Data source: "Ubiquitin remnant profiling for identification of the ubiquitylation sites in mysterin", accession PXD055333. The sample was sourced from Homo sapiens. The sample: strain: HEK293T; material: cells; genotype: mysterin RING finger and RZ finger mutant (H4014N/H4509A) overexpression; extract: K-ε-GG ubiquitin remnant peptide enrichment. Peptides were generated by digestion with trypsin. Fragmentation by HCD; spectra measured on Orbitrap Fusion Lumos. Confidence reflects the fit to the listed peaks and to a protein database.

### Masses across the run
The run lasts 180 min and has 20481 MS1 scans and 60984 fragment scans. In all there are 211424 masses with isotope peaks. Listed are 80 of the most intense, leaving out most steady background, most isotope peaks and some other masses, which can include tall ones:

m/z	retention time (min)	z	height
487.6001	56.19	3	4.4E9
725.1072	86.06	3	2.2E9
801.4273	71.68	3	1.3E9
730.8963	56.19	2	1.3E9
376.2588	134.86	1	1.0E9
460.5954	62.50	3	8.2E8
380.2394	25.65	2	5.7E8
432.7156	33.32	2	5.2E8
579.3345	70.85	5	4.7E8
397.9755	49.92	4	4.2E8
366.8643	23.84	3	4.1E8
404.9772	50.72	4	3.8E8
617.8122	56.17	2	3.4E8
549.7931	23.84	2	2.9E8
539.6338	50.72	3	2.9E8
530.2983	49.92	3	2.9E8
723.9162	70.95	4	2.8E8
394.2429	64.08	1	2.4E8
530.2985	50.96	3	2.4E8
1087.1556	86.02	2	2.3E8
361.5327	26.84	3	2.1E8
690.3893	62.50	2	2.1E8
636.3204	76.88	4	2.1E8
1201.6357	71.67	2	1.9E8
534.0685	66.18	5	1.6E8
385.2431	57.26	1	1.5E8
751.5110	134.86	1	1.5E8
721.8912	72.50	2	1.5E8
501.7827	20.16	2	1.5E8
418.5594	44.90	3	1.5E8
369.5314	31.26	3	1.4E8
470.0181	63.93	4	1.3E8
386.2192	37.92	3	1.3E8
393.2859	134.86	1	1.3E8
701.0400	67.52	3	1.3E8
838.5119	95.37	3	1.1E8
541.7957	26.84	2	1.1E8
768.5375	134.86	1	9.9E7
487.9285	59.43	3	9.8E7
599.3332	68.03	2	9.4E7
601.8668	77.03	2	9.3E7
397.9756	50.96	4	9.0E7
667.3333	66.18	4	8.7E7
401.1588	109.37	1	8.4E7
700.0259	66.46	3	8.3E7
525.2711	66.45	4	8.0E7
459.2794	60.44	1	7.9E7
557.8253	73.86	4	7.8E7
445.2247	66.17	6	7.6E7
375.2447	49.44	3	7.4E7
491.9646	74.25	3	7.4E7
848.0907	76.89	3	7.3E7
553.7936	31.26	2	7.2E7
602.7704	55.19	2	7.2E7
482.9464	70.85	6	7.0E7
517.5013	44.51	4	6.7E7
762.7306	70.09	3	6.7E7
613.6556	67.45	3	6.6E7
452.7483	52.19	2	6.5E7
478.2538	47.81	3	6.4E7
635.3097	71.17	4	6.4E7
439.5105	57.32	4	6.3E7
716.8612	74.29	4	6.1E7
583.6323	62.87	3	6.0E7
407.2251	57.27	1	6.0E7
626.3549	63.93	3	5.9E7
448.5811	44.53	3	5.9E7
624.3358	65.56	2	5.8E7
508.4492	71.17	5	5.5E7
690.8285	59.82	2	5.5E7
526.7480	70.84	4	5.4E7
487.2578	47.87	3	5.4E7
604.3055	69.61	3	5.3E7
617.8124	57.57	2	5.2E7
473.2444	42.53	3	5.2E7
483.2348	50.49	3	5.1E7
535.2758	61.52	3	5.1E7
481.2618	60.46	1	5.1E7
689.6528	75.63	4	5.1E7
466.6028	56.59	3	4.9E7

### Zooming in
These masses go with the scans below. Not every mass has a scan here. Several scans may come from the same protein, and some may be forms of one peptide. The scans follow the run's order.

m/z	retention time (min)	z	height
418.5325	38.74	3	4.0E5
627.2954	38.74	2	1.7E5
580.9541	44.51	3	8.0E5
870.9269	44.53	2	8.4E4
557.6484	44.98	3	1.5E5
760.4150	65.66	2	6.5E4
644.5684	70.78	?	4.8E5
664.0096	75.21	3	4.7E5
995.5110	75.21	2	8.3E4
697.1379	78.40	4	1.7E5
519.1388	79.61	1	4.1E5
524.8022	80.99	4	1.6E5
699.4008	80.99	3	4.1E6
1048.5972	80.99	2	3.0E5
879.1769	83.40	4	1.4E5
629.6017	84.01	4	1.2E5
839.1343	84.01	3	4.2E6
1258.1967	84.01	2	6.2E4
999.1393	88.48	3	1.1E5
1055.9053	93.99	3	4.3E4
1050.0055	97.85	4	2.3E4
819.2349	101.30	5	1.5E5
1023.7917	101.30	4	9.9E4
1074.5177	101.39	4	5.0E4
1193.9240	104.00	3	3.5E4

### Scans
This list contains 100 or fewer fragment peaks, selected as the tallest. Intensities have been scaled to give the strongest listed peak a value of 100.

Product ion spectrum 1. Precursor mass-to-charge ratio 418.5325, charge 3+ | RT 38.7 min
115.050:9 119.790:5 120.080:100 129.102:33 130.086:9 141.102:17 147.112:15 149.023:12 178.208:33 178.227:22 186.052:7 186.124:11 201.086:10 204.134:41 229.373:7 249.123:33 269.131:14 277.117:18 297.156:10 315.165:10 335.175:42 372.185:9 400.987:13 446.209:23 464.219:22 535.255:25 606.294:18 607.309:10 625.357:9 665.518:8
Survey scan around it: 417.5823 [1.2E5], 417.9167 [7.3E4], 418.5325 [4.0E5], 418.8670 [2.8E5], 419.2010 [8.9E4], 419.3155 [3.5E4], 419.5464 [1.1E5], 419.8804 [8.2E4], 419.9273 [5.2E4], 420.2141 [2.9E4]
Best match: FEK(gg)EAAEMGK, near certain
Protein: Elongation factor 1-alpha 1 (EEF1A1, P68104) (or a close relative)
Peaks accounted for:
y1 147.11
y2 204.13
y3 335.18
y4 464.22
y5 535.26
y6 606.29
b2 277.12
y1-H2O 129.10
y1-NH3 130.09
y2-H2O 186.12
y4-H2O 446.21
a2 249.12
internal EA 201.09
internal EK(gg) 372.19
imm. F 120.08

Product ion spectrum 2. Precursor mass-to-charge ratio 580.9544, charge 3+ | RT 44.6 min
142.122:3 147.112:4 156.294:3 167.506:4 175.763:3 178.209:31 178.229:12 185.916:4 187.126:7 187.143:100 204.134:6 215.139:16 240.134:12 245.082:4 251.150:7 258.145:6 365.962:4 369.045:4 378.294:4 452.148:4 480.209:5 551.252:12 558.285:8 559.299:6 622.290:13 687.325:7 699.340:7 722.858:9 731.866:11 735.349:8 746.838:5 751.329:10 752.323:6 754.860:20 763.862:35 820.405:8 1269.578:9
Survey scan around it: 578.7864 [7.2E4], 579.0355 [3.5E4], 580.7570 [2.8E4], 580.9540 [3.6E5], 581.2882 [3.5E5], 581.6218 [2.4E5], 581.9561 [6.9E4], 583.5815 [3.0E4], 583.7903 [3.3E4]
Best match: TIEKFEK(gg)EAAEM(ox)GK, very likely; TIEK(gg)FEKEAAEM(ox)GK, long shot
Localization is not certain.
Protein: Elongation factor 1-alpha 1 (EEF1A1, P68104) (or a close relative)
Fragments explained for the first candidate:
y1 147.11
y2 204.13
y4 480.21
y5 551.25
y6 622.29
y7 751.33
y10 1269.58
y11++ 699.34
y12++ 763.86
y13++ 820.41
b2 215.14
y6-CH4SO 558.29
y12-CH4SO++ 731.87
y12-H2O++ 754.86
b11-NH3++ 687.33
a2 187.14
internal EK-H2O 240.13
internal EK 258.15

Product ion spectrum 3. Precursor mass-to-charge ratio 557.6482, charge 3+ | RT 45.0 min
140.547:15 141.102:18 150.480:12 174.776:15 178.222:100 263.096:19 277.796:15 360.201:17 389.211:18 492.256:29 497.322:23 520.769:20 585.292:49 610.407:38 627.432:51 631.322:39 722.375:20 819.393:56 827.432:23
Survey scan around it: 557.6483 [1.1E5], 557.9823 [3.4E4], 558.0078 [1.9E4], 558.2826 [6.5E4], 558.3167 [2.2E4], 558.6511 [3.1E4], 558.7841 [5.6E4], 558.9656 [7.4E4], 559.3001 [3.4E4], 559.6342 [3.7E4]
Best match: RLQVLK(gg)STGDVAGGR, very likely
Protein: Dipeptidyl peptidase 3 (DPP3, Q9NY33)
Peaks accounted for:
y4 360.20
y7 631.32
y9 819.39
b4 497.32
b5 610.41

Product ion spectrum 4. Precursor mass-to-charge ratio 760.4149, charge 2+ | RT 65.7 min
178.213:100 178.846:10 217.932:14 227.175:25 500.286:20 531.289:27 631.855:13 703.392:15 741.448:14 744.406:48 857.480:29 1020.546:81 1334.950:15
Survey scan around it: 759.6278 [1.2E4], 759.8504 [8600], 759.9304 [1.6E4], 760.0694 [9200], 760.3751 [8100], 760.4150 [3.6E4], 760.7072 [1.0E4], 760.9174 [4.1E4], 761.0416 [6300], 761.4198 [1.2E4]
Best match: SGLK(gg)YINVGDLAR, very likely
Protein: Adenylate kinase isoenzyme 6 (AK6, Q9Y3D8)
Peaks accounted for:
y5 531.29
y7 744.41
y8 857.48
y9 1020.55
y10++ 631.86
b4 500.29

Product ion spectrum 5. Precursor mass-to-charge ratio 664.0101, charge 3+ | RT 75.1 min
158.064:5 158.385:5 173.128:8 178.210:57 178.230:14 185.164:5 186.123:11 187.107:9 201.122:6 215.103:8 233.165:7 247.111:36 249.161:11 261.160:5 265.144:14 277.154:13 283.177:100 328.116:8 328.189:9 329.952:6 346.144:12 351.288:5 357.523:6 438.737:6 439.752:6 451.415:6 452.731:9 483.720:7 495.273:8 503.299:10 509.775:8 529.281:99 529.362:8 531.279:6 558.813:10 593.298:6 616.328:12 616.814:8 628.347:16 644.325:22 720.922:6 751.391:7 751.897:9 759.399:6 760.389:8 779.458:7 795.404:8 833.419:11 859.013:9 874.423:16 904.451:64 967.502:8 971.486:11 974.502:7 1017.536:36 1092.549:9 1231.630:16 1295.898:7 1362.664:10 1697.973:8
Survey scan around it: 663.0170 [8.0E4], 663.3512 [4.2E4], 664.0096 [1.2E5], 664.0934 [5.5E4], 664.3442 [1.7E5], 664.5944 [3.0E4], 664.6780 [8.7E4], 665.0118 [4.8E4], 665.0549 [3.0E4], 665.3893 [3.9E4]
Best match: FLK(gg)SGDAAIVDMVPGKPM, near certain
Protein: Elongation factor 1-alpha 1 (EEF1A1, P68104) (or a close relative)
Peaks accounted for:
y2 247.11
y5 529.28
y5++ 265.14
y6 628.35
y7 759.40
y8 874.42
b2 261.16
b3 503.30
b7 833.42
b8 904.45
b8++ 452.73
b9 1017.54
b10++ 558.81
b11 1231.63
b11++ 616.33
b12 1362.66
a2 233.17
internal GK 186.12
internal VD-CO 187.11
internal VD 215.10
internal PGK 283.18
internal IVD 328.19
internal VDM 346.14

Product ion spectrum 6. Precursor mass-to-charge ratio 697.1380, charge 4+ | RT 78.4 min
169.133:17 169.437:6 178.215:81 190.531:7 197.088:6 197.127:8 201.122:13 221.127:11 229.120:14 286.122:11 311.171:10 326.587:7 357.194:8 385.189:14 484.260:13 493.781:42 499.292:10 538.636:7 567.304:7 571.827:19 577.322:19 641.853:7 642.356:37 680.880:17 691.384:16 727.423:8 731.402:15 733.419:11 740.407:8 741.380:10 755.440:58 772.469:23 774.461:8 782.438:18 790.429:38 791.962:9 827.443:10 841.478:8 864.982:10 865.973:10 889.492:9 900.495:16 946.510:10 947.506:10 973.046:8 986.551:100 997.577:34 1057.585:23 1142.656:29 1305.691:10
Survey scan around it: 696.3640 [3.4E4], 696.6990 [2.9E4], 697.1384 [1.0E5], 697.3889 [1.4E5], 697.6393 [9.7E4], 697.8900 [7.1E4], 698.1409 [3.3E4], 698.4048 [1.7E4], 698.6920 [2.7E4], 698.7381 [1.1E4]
Best match: RVETGVLK(gg)PGMVVTFAPVNVTTEVK, very likely
Protein: Elongation factor 1-alpha 1 (EEF1A1, P68104) (or a close relative)
Peaks accounted for:
y5 577.32
y7 790.43
y8 889.49
y9 986.55
y9++ 493.78
y10 1057.59
y12 1305.69
b6 642.36
b7 755.44
b8 997.58
b8++ 499.29
b11++ 641.85
b12++ 691.38
b15++ 864.98
b16++ 900.50
b14-H2O++ 782.44
internal PV-CO 169.13
internal PV 197.13
internal VT 201.12
internal VE 229.12
internal PGM 286.12
internal PVN 311.17
internal PGMV 385.19
internal PGMVV 484.26

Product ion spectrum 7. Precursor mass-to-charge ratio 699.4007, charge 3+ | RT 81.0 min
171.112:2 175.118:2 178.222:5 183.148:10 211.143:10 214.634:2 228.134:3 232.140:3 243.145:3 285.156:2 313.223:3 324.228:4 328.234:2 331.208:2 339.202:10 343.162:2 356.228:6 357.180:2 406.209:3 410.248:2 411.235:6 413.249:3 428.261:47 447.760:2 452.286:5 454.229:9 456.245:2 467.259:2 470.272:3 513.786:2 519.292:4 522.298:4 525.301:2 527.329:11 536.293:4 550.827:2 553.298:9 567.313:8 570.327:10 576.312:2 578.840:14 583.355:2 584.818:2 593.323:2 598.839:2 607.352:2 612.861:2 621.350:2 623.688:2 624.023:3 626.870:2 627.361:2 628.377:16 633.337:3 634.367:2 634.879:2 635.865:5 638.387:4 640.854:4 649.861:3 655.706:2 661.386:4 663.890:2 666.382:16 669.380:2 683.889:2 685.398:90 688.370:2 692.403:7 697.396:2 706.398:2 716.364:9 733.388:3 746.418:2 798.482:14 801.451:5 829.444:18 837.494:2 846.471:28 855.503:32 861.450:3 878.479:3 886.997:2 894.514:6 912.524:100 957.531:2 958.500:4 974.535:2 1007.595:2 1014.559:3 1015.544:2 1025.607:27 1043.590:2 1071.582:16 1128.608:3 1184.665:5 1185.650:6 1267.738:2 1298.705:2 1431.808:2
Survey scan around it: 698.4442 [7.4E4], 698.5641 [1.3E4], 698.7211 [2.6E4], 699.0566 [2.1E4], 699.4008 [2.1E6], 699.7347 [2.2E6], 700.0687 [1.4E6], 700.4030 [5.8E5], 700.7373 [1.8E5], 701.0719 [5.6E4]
Best match: LPLQDVYK(gg)IGGIGTVPVGR, near certain
Protein: Elongation factor 1-alpha 1 (EEF1A1, P68104) (or a close relative)
Peaks accounted for:
y1 175.12
y2 232.14
y3 331.21
y4 428.26
y4++ 214.63
y5 527.33
y6 628.38
y7 685.40
y8 798.48
y9 855.50
y10 912.52
y11 1025.61
y12 1267.74
b2 211.14
b3 324.23
b4 452.29
b5 567.31
b6 666.38
b7 829.44
b8 1071.58
b8++ 536.29
b9 1184.67
b10++ 621.35
b11 1298.71
b11++ 649.86
b12++ 706.40
y4-H2O 410.25
y4-NH3 411.24
y9-H2O 837.49
y10-H2O 894.51
y10-H2O++ 447.76
y11-H2O 1007.60
y16-NH3++ 878.48
b11-H2O++ 640.85
b12-H2O++ 697.40
a2 183.15
a6 638.39
a7 801.45
a8 1043.59
internal IG 171.11
internal IGG 228.13
internal GGIG 285.16
internal K(gg)I-CO 328.23
internal PLQ 339.20
internal QDV 343.16
internal K(gg)I 356.23
internal YK(gg) 406.21
internal K(gg)IG 413.25
internal PLQD 454.23
internal LQDV 456.25
internal K(gg)IGG 470.27
internal YK(gg)I 519.29
internal PLQDV 553.30
internal YK(gg)IG 576.31
internal PLQDVY 716.36

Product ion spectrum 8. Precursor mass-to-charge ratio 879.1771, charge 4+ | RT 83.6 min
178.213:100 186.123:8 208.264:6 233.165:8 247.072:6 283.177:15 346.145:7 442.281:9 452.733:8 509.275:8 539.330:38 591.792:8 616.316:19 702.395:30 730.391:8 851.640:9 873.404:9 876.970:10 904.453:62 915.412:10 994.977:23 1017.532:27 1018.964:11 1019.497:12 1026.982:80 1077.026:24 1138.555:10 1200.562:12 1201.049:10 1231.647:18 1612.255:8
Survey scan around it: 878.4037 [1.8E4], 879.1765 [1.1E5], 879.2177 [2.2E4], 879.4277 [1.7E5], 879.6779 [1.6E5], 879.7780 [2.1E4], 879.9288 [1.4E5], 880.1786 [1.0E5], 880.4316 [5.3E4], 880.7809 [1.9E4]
Against scan 5, the neutral mass is about 1523.67 Da heavier. The peaks in common include that scan's b8, b8++, b9, b11 and b11++. Moved by the same mass, divided by the ion's charge: that scan's y5++ to 1026.98 (y18++ here).
Best match: FLK(gg)SGDAAIVDMVPGKPM(ox)C(cam)VESFSDYPPLGR, very likely
Protein: Elongation factor 1-alpha 1 (EEF1A1, P68104) (or a close relative)
Peaks accounted for:
y4 442.28
y5 539.33
y6 702.40
y10 1138.56
y18++ 1026.98
b8 904.45
b8++ 452.73
b9 1017.53
b9++ 509.28
b11 1231.65
b11++ 616.32
y18-CH4SO++ 994.98
a2 233.17
internal GK 186.12
internal PGK 283.18
internal VDM 346.15

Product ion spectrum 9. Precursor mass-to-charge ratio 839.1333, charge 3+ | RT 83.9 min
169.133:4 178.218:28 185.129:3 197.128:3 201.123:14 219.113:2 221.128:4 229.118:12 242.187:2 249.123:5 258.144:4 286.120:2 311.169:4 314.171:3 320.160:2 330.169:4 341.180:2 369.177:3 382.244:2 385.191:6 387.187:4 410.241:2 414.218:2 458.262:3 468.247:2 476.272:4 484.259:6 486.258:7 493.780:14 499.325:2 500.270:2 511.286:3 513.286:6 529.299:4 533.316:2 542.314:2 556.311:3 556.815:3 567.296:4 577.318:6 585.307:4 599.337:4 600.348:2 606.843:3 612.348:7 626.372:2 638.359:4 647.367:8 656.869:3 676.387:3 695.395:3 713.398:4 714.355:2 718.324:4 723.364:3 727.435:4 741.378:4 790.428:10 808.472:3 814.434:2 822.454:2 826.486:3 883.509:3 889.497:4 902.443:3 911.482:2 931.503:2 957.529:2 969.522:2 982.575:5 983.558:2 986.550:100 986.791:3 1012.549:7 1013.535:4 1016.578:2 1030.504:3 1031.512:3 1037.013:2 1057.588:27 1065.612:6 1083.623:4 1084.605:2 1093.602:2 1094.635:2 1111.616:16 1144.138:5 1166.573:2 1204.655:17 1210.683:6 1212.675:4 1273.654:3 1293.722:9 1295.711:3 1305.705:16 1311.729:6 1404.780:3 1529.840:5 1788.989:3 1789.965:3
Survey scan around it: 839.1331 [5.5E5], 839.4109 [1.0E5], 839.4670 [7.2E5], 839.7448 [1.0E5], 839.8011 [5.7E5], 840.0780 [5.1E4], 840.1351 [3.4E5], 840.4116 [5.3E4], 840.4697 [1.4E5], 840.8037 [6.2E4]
Compared with scan 6, this peptide measures about 270.14 Da lighter. The peaks in common include that scan's y5, y7, y8, y9, y9++, y10 and y12. Shifted by that mass, divided by the ion's charge: scan 6's b8 to 727.44 (b7 here), b12++ to 556.31 (b11++ here).
Best match: VETGVLKPGMVVTFAPVNVTTEVK, near certain
Protein: Elongation factor 1-alpha 1 (EEF1A1, P68104) (or a close relative)
Peaks accounted for:
y4 476.27
y5 577.32
y6 676.39
y7 790.43
y8 889.50
y9 986.55
y9++ 493.78
y10 1057.59
y10++ 529.30
y11 1204.66
y12 1305.71
y13 1404.78
y22++ 1144.14
b2 229.12
b3 330.17
b4 387.19
b5 486.26
b6 599.34
b7 727.44
b10 1012.55
b11 1111.62
b11++ 556.31
b12 1210.68
b13 1311.73
b15 1529.84
y4-H2O 458.26
y9-NH3 969.52
y21-H2O++ 1084.61
b4-H2O 369.18
b5-H2O 468.25
b13-H2O 1293.72
b13-H2O++ 647.37
a2 201.12
a11 1083.62
internal PV-CO 169.13
internal PV 197.13
internal FA 219.11
internal TF-CO 221.13
internal LK 242.19
internal TF 249.12
internal TGV 258.14
internal PGM 286.12
internal PVN 311.17
internal TFA 320.16
internal PGMV 385.19
internal PVNV 410.24
internal KPGM 414.22
internal PGMVV 484.26
internal PVNVT 511.29
internal PGMVVT 585.31
b11++ M+1 556.82

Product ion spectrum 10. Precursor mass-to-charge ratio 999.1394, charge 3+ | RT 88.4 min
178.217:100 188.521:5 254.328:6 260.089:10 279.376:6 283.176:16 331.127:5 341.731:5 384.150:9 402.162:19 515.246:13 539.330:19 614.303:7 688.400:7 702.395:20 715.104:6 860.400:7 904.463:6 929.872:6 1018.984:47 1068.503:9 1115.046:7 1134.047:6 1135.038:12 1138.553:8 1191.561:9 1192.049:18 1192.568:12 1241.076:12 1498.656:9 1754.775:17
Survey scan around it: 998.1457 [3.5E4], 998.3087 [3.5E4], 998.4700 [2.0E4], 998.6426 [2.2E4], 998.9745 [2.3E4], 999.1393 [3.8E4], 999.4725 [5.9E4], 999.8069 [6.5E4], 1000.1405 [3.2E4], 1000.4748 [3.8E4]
Against scan 8, the neutral mass is about 518.28 Da lighter. The peaks in common include that scan's y5, y6 and y10.
Best match: SGDAAIVDMVPGKPMC(cam)VESFSDYPPLGR, very likely
Protein: Elongation factor 1-alpha 1 (EEF1A1, P68104) (or a close relative)
Peaks accounted for:
y5 539.33
y6 702.40
y8 904.46
y10 1138.55
y15 1754.78
y18++ 1018.98
y19++ 1068.50
y20++ 1134.05
y21++ 1191.56
y22++ 1241.08
b3 260.09
b4 331.13
b5 402.16
b6 515.25
b7 614.30
b5-H2O 384.15
internal PGK 283.18

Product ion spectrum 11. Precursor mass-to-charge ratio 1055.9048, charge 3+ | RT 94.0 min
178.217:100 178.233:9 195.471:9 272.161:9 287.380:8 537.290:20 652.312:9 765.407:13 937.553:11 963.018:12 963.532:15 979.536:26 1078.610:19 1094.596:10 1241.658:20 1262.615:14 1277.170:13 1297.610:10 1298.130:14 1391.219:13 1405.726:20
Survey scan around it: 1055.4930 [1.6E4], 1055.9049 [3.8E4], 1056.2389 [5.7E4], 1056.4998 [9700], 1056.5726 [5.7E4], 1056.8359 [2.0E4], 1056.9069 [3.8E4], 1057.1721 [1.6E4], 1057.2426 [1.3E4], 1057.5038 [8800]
Best match: GITIDISLWK(me3)FETSKYYVTIIDAPGHR, long shot; GITIDISLWKFETSK(me3)YYVTIIDAPGHR, long shot
Localization is not certain.
Protein: Elongation factor 1-alpha 1 (EEF1A1, P68104) (or a close relative), if the peptide is right
Fragments explained for the first candidate:
y5 537.29
y6 652.31
y7 765.41
y9 979.54
y10 1078.61
y11 1241.66
y21++ 1277.17
y23++ 1391.22
b3 272.16
b16++ 963.02

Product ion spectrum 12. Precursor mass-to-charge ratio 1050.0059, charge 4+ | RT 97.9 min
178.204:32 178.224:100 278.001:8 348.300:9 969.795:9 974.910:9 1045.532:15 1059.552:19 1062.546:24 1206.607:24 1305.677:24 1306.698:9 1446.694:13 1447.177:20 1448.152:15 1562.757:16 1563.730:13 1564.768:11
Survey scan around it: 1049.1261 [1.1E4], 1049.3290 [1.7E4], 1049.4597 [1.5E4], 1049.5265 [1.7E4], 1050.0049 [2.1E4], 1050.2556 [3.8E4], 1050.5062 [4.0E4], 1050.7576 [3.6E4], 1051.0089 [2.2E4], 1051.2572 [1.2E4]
Best match: KIGYNPDTVAFVPISGWNGDNM(ox)LEPSANMPWFK(gg)GWK, toss-up; KIGYNPDTVAFVPISGWNGDNMLEPSANM(ox)PWFK(gg)GWK, long shot
Localization is not certain.
Protein: Elongation factor 1-alpha 1 (EEF1A1, P68104) (or a close relative), if the peptide is right
Fragments explained for the first candidate:
y7 1062.55
y12 1562.76
b11 1206.61
b12 1305.68

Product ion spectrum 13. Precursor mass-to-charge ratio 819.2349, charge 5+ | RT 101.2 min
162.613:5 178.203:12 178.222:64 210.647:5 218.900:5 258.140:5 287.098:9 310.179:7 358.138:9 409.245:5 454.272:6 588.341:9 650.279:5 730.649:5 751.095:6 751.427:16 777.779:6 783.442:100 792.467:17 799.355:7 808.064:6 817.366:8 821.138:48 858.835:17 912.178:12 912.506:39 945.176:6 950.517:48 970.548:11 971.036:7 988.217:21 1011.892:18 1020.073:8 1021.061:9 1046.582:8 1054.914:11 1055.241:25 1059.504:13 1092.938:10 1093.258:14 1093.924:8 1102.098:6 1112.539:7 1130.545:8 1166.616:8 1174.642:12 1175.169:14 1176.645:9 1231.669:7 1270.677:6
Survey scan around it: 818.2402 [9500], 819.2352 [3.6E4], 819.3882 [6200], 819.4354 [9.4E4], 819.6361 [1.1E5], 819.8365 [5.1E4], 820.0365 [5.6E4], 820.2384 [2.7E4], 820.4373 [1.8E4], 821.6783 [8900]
Best match: DGNASGTTLLEALDC(cam)ILPPTRPTDK(gg)PLRLPLQDVYK, very likely
Protein: Elongation factor 1-alpha 1 (EEF1A1, P68104) (or a close relative)
Peaks accounted for:
y2 310.18
y3 409.25
y12++ 792.47
y18+++ 751.10
y19++ 1174.64
y19+++ 783.44
y20+++ 821.14
y21+++ 858.84
y22+++ 912.18
y23+++ 950.52
y24+++ 988.22
y25+++ 1011.89
y26+++ 1054.91
b3 287.10
b4 358.14
b9 817.37
b11 1059.50
b12 1130.55
b9-H2O 799.36
b12-H2O 1112.54
y18+++ M+1 751.43
y22+++ M+1 912.51
y26+++ M+1 1055.24

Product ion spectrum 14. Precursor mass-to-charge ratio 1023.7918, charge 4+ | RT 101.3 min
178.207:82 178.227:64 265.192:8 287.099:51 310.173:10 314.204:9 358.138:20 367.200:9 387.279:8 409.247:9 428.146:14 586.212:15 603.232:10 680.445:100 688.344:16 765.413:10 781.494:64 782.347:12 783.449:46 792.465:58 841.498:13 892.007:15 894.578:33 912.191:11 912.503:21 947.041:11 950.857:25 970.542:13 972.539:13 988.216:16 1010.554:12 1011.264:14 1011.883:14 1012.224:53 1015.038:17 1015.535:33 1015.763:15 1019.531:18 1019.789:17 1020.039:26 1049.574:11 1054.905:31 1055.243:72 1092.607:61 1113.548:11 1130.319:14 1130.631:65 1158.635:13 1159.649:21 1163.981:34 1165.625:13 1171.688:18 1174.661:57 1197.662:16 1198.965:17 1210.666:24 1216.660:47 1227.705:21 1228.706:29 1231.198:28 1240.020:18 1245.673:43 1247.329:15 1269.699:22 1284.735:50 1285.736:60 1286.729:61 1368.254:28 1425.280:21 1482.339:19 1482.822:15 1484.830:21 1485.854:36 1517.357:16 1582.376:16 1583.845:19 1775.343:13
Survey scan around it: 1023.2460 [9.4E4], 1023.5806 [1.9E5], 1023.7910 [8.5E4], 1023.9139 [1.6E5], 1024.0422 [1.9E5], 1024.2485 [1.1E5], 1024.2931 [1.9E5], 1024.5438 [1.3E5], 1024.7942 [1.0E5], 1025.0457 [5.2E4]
Same neutral mass as scan 13, in a different charge state and at about the same time. Shared peaks include scan 13's y3, y12++, y19++, y19+++, y22+++, y24+++, y25+++ and y26+++.
Best match: DGNASGTTLLEALDC(cam)ILPPTRPTDK(gg)PLRLPLQDVYK, very likely
Protein: Elongation factor 1-alpha 1 (EEF1A1, P68104) (or a close relative)
Peaks accounted for:
y2 310.17
y3 409.25
y6 765.41
y12++ 792.47
y19++ 1174.66
y19+++ 783.45
y20++ 1231.20
y22+++ 912.19
y23++ 1425.28
y24+++ 988.22
y25++ 1517.36
y25+++ 1011.88
y26+++ 1054.91
y27+++ 1092.61
y29+++ 1163.98
y30+++ 1197.66
y31+++ 1216.66
y32+++ 1245.67
b3 287.10
b4 358.14
b7 603.23
y10-NH3 1227.71
y14-NH3++ 892.01
b5-NH3 428.15
b7-NH3 586.21
precursor-NH3++++ 1019.53
precursor-NH3++++ M+1 1019.79
precursor-NH3++++ M+2 1020.04
y26+++ M+1 1055.24
y10-NH3 M+1 1228.71

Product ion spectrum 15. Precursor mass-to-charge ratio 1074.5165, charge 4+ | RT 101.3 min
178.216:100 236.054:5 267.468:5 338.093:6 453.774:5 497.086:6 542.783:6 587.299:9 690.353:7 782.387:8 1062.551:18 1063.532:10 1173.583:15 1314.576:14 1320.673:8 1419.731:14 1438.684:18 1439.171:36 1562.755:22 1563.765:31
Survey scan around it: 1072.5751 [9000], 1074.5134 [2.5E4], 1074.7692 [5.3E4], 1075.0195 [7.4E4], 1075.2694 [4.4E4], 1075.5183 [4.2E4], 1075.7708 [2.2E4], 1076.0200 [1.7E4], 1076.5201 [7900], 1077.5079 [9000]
Best match: K(gg)IGYNPDTVAFVPISGWNGDNMLEPSANMPWFK(gg)GWK, long shot
Protein: Elongation factor 1-alpha 1 (EEF1A1, P68104) (or a close relative), if the peptide is right
Peaks accounted for:
y7 1062.55
y12 1562.76
y24++ 1438.68
b5 690.35
b10 1173.58
b10++ 587.30
b11 1320.67
b12 1419.73
b9-H2O++ 542.78
y12 M+1 1563.77

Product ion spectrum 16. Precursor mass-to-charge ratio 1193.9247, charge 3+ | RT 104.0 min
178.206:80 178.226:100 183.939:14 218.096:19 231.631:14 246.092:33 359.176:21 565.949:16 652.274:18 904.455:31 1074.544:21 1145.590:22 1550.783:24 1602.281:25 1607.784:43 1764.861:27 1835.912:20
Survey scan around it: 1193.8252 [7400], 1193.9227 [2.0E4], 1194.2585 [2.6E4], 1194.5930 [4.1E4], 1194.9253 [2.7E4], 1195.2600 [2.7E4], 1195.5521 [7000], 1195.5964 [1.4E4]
Best match: NMITGTSQADC(cam)AVLIVAAGVGEFEAGISK(gg)NGQTR, toss-up
Protein: Elongation factor 1-alpha 1 (EEF1A1, P68104) (or a close relative), if the peptide is right
Peaks accounted for:
y7 904.46
y9 1074.54
y10 1145.59
y13 1550.78
y14 1607.78
b2 246.09
b3 359.18
y31-H2O++ 1602.28
a2 218.10

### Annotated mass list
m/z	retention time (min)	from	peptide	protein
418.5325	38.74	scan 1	FEK(gg)EAAEMGK	EEF1A1 (or a close relative)
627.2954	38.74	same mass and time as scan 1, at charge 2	FEK(gg)EAAEMGK	EEF1A1 (or a close relative)
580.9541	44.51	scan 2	TIEKFEK(gg)EAAEM(ox)GK (site uncertain)	EEF1A1 (or a close relative)
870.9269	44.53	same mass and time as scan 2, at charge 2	TIEKFEK(gg)EAAEM(ox)GK (site uncertain)	EEF1A1 (or a close relative)
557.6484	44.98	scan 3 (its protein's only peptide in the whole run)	RLQVLK(gg)STGDVAGGR	DPP3 (rests on one peptide)
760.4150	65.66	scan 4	SGLK(gg)YINVGDLAR	AK6
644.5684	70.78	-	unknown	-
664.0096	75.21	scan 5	FLK(gg)SGDAAIVDMVPGKPM	EEF1A1 (or a close relative)
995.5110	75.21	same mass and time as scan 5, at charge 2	FLK(gg)SGDAAIVDMVPGKPM	EEF1A1 (or a close relative)
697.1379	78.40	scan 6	RVETGVLK(gg)PGMVVTFAPVNVTTEVK	EEF1A1 (or a close relative)
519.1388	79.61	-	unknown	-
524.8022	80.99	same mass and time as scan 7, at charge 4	LPLQDVYK(gg)IGGIGTVPVGR	EEF1A1 (or a close relative)
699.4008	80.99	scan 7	LPLQDVYK(gg)IGGIGTVPVGR	EEF1A1 (or a close relative)
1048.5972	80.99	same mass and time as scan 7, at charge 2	LPLQDVYK(gg)IGGIGTVPVGR	EEF1A1 (or a close relative)
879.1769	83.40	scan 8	FLK(gg)SGDAAIVDMVPGKPM(ox)C(cam)VESFSDYPPLGR	EEF1A1 (or a close relative)
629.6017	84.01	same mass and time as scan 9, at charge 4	VETGVLKPGMVVTFAPVNVTTEVK	EEF1A1 (or a close relative)
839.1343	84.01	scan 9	VETGVLKPGMVVTFAPVNVTTEVK	EEF1A1 (or a close relative)
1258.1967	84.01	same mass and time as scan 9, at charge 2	VETGVLKPGMVVTFAPVNVTTEVK	EEF1A1 (or a close relative)
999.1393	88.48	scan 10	SGDAAIVDMVPGKPMC(cam)VESFSDYPPLGR	EEF1A1 (or a close relative)
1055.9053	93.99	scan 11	GITIDISLWK(me3)FETSKYYVTIIDAPGHR (only a guess)	EEF1A1 (or a close relative), if the peptide is right
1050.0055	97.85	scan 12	KIGYNPDTVAFVPISGWNGDNM(ox)LEPSANMPWFK(gg)GWK (uncertain)	EEF1A1 (or a close relative), if the peptide is right
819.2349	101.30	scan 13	DGNASGTTLLEALDC(cam)ILPPTRPTDK(gg)PLRLPLQDVYK	EEF1A1 (or a close relative)
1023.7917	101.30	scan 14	DGNASGTTLLEALDC(cam)ILPPTRPTDK(gg)PLRLPLQDVYK	EEF1A1 (or a close relative)
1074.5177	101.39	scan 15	K(gg)IGYNPDTVAFVPISGWNGDNMLEPSANMPWFK(gg)GWK (only a guess)	EEF1A1 (or a close relative), if the peptide is right
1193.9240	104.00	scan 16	NMITGTSQADC(cam)AVLIVAAGVGEFEAGISK(gg)NGQTR (uncertain)	EEF1A1 (or a close relative), if the peptide is right

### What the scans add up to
- Scans 1, 2, 5, 6, 7, 8, 9, 10, 13 and 14: 9 peptides of Elongation factor 1-alpha 1 (EEF1A1, P68104). These scans cover residues 38-51, 220-290 and 393-423 of its 462 residues. Each could also come from a close relative. Scans 11, 12, 15 and 16 may belong here too.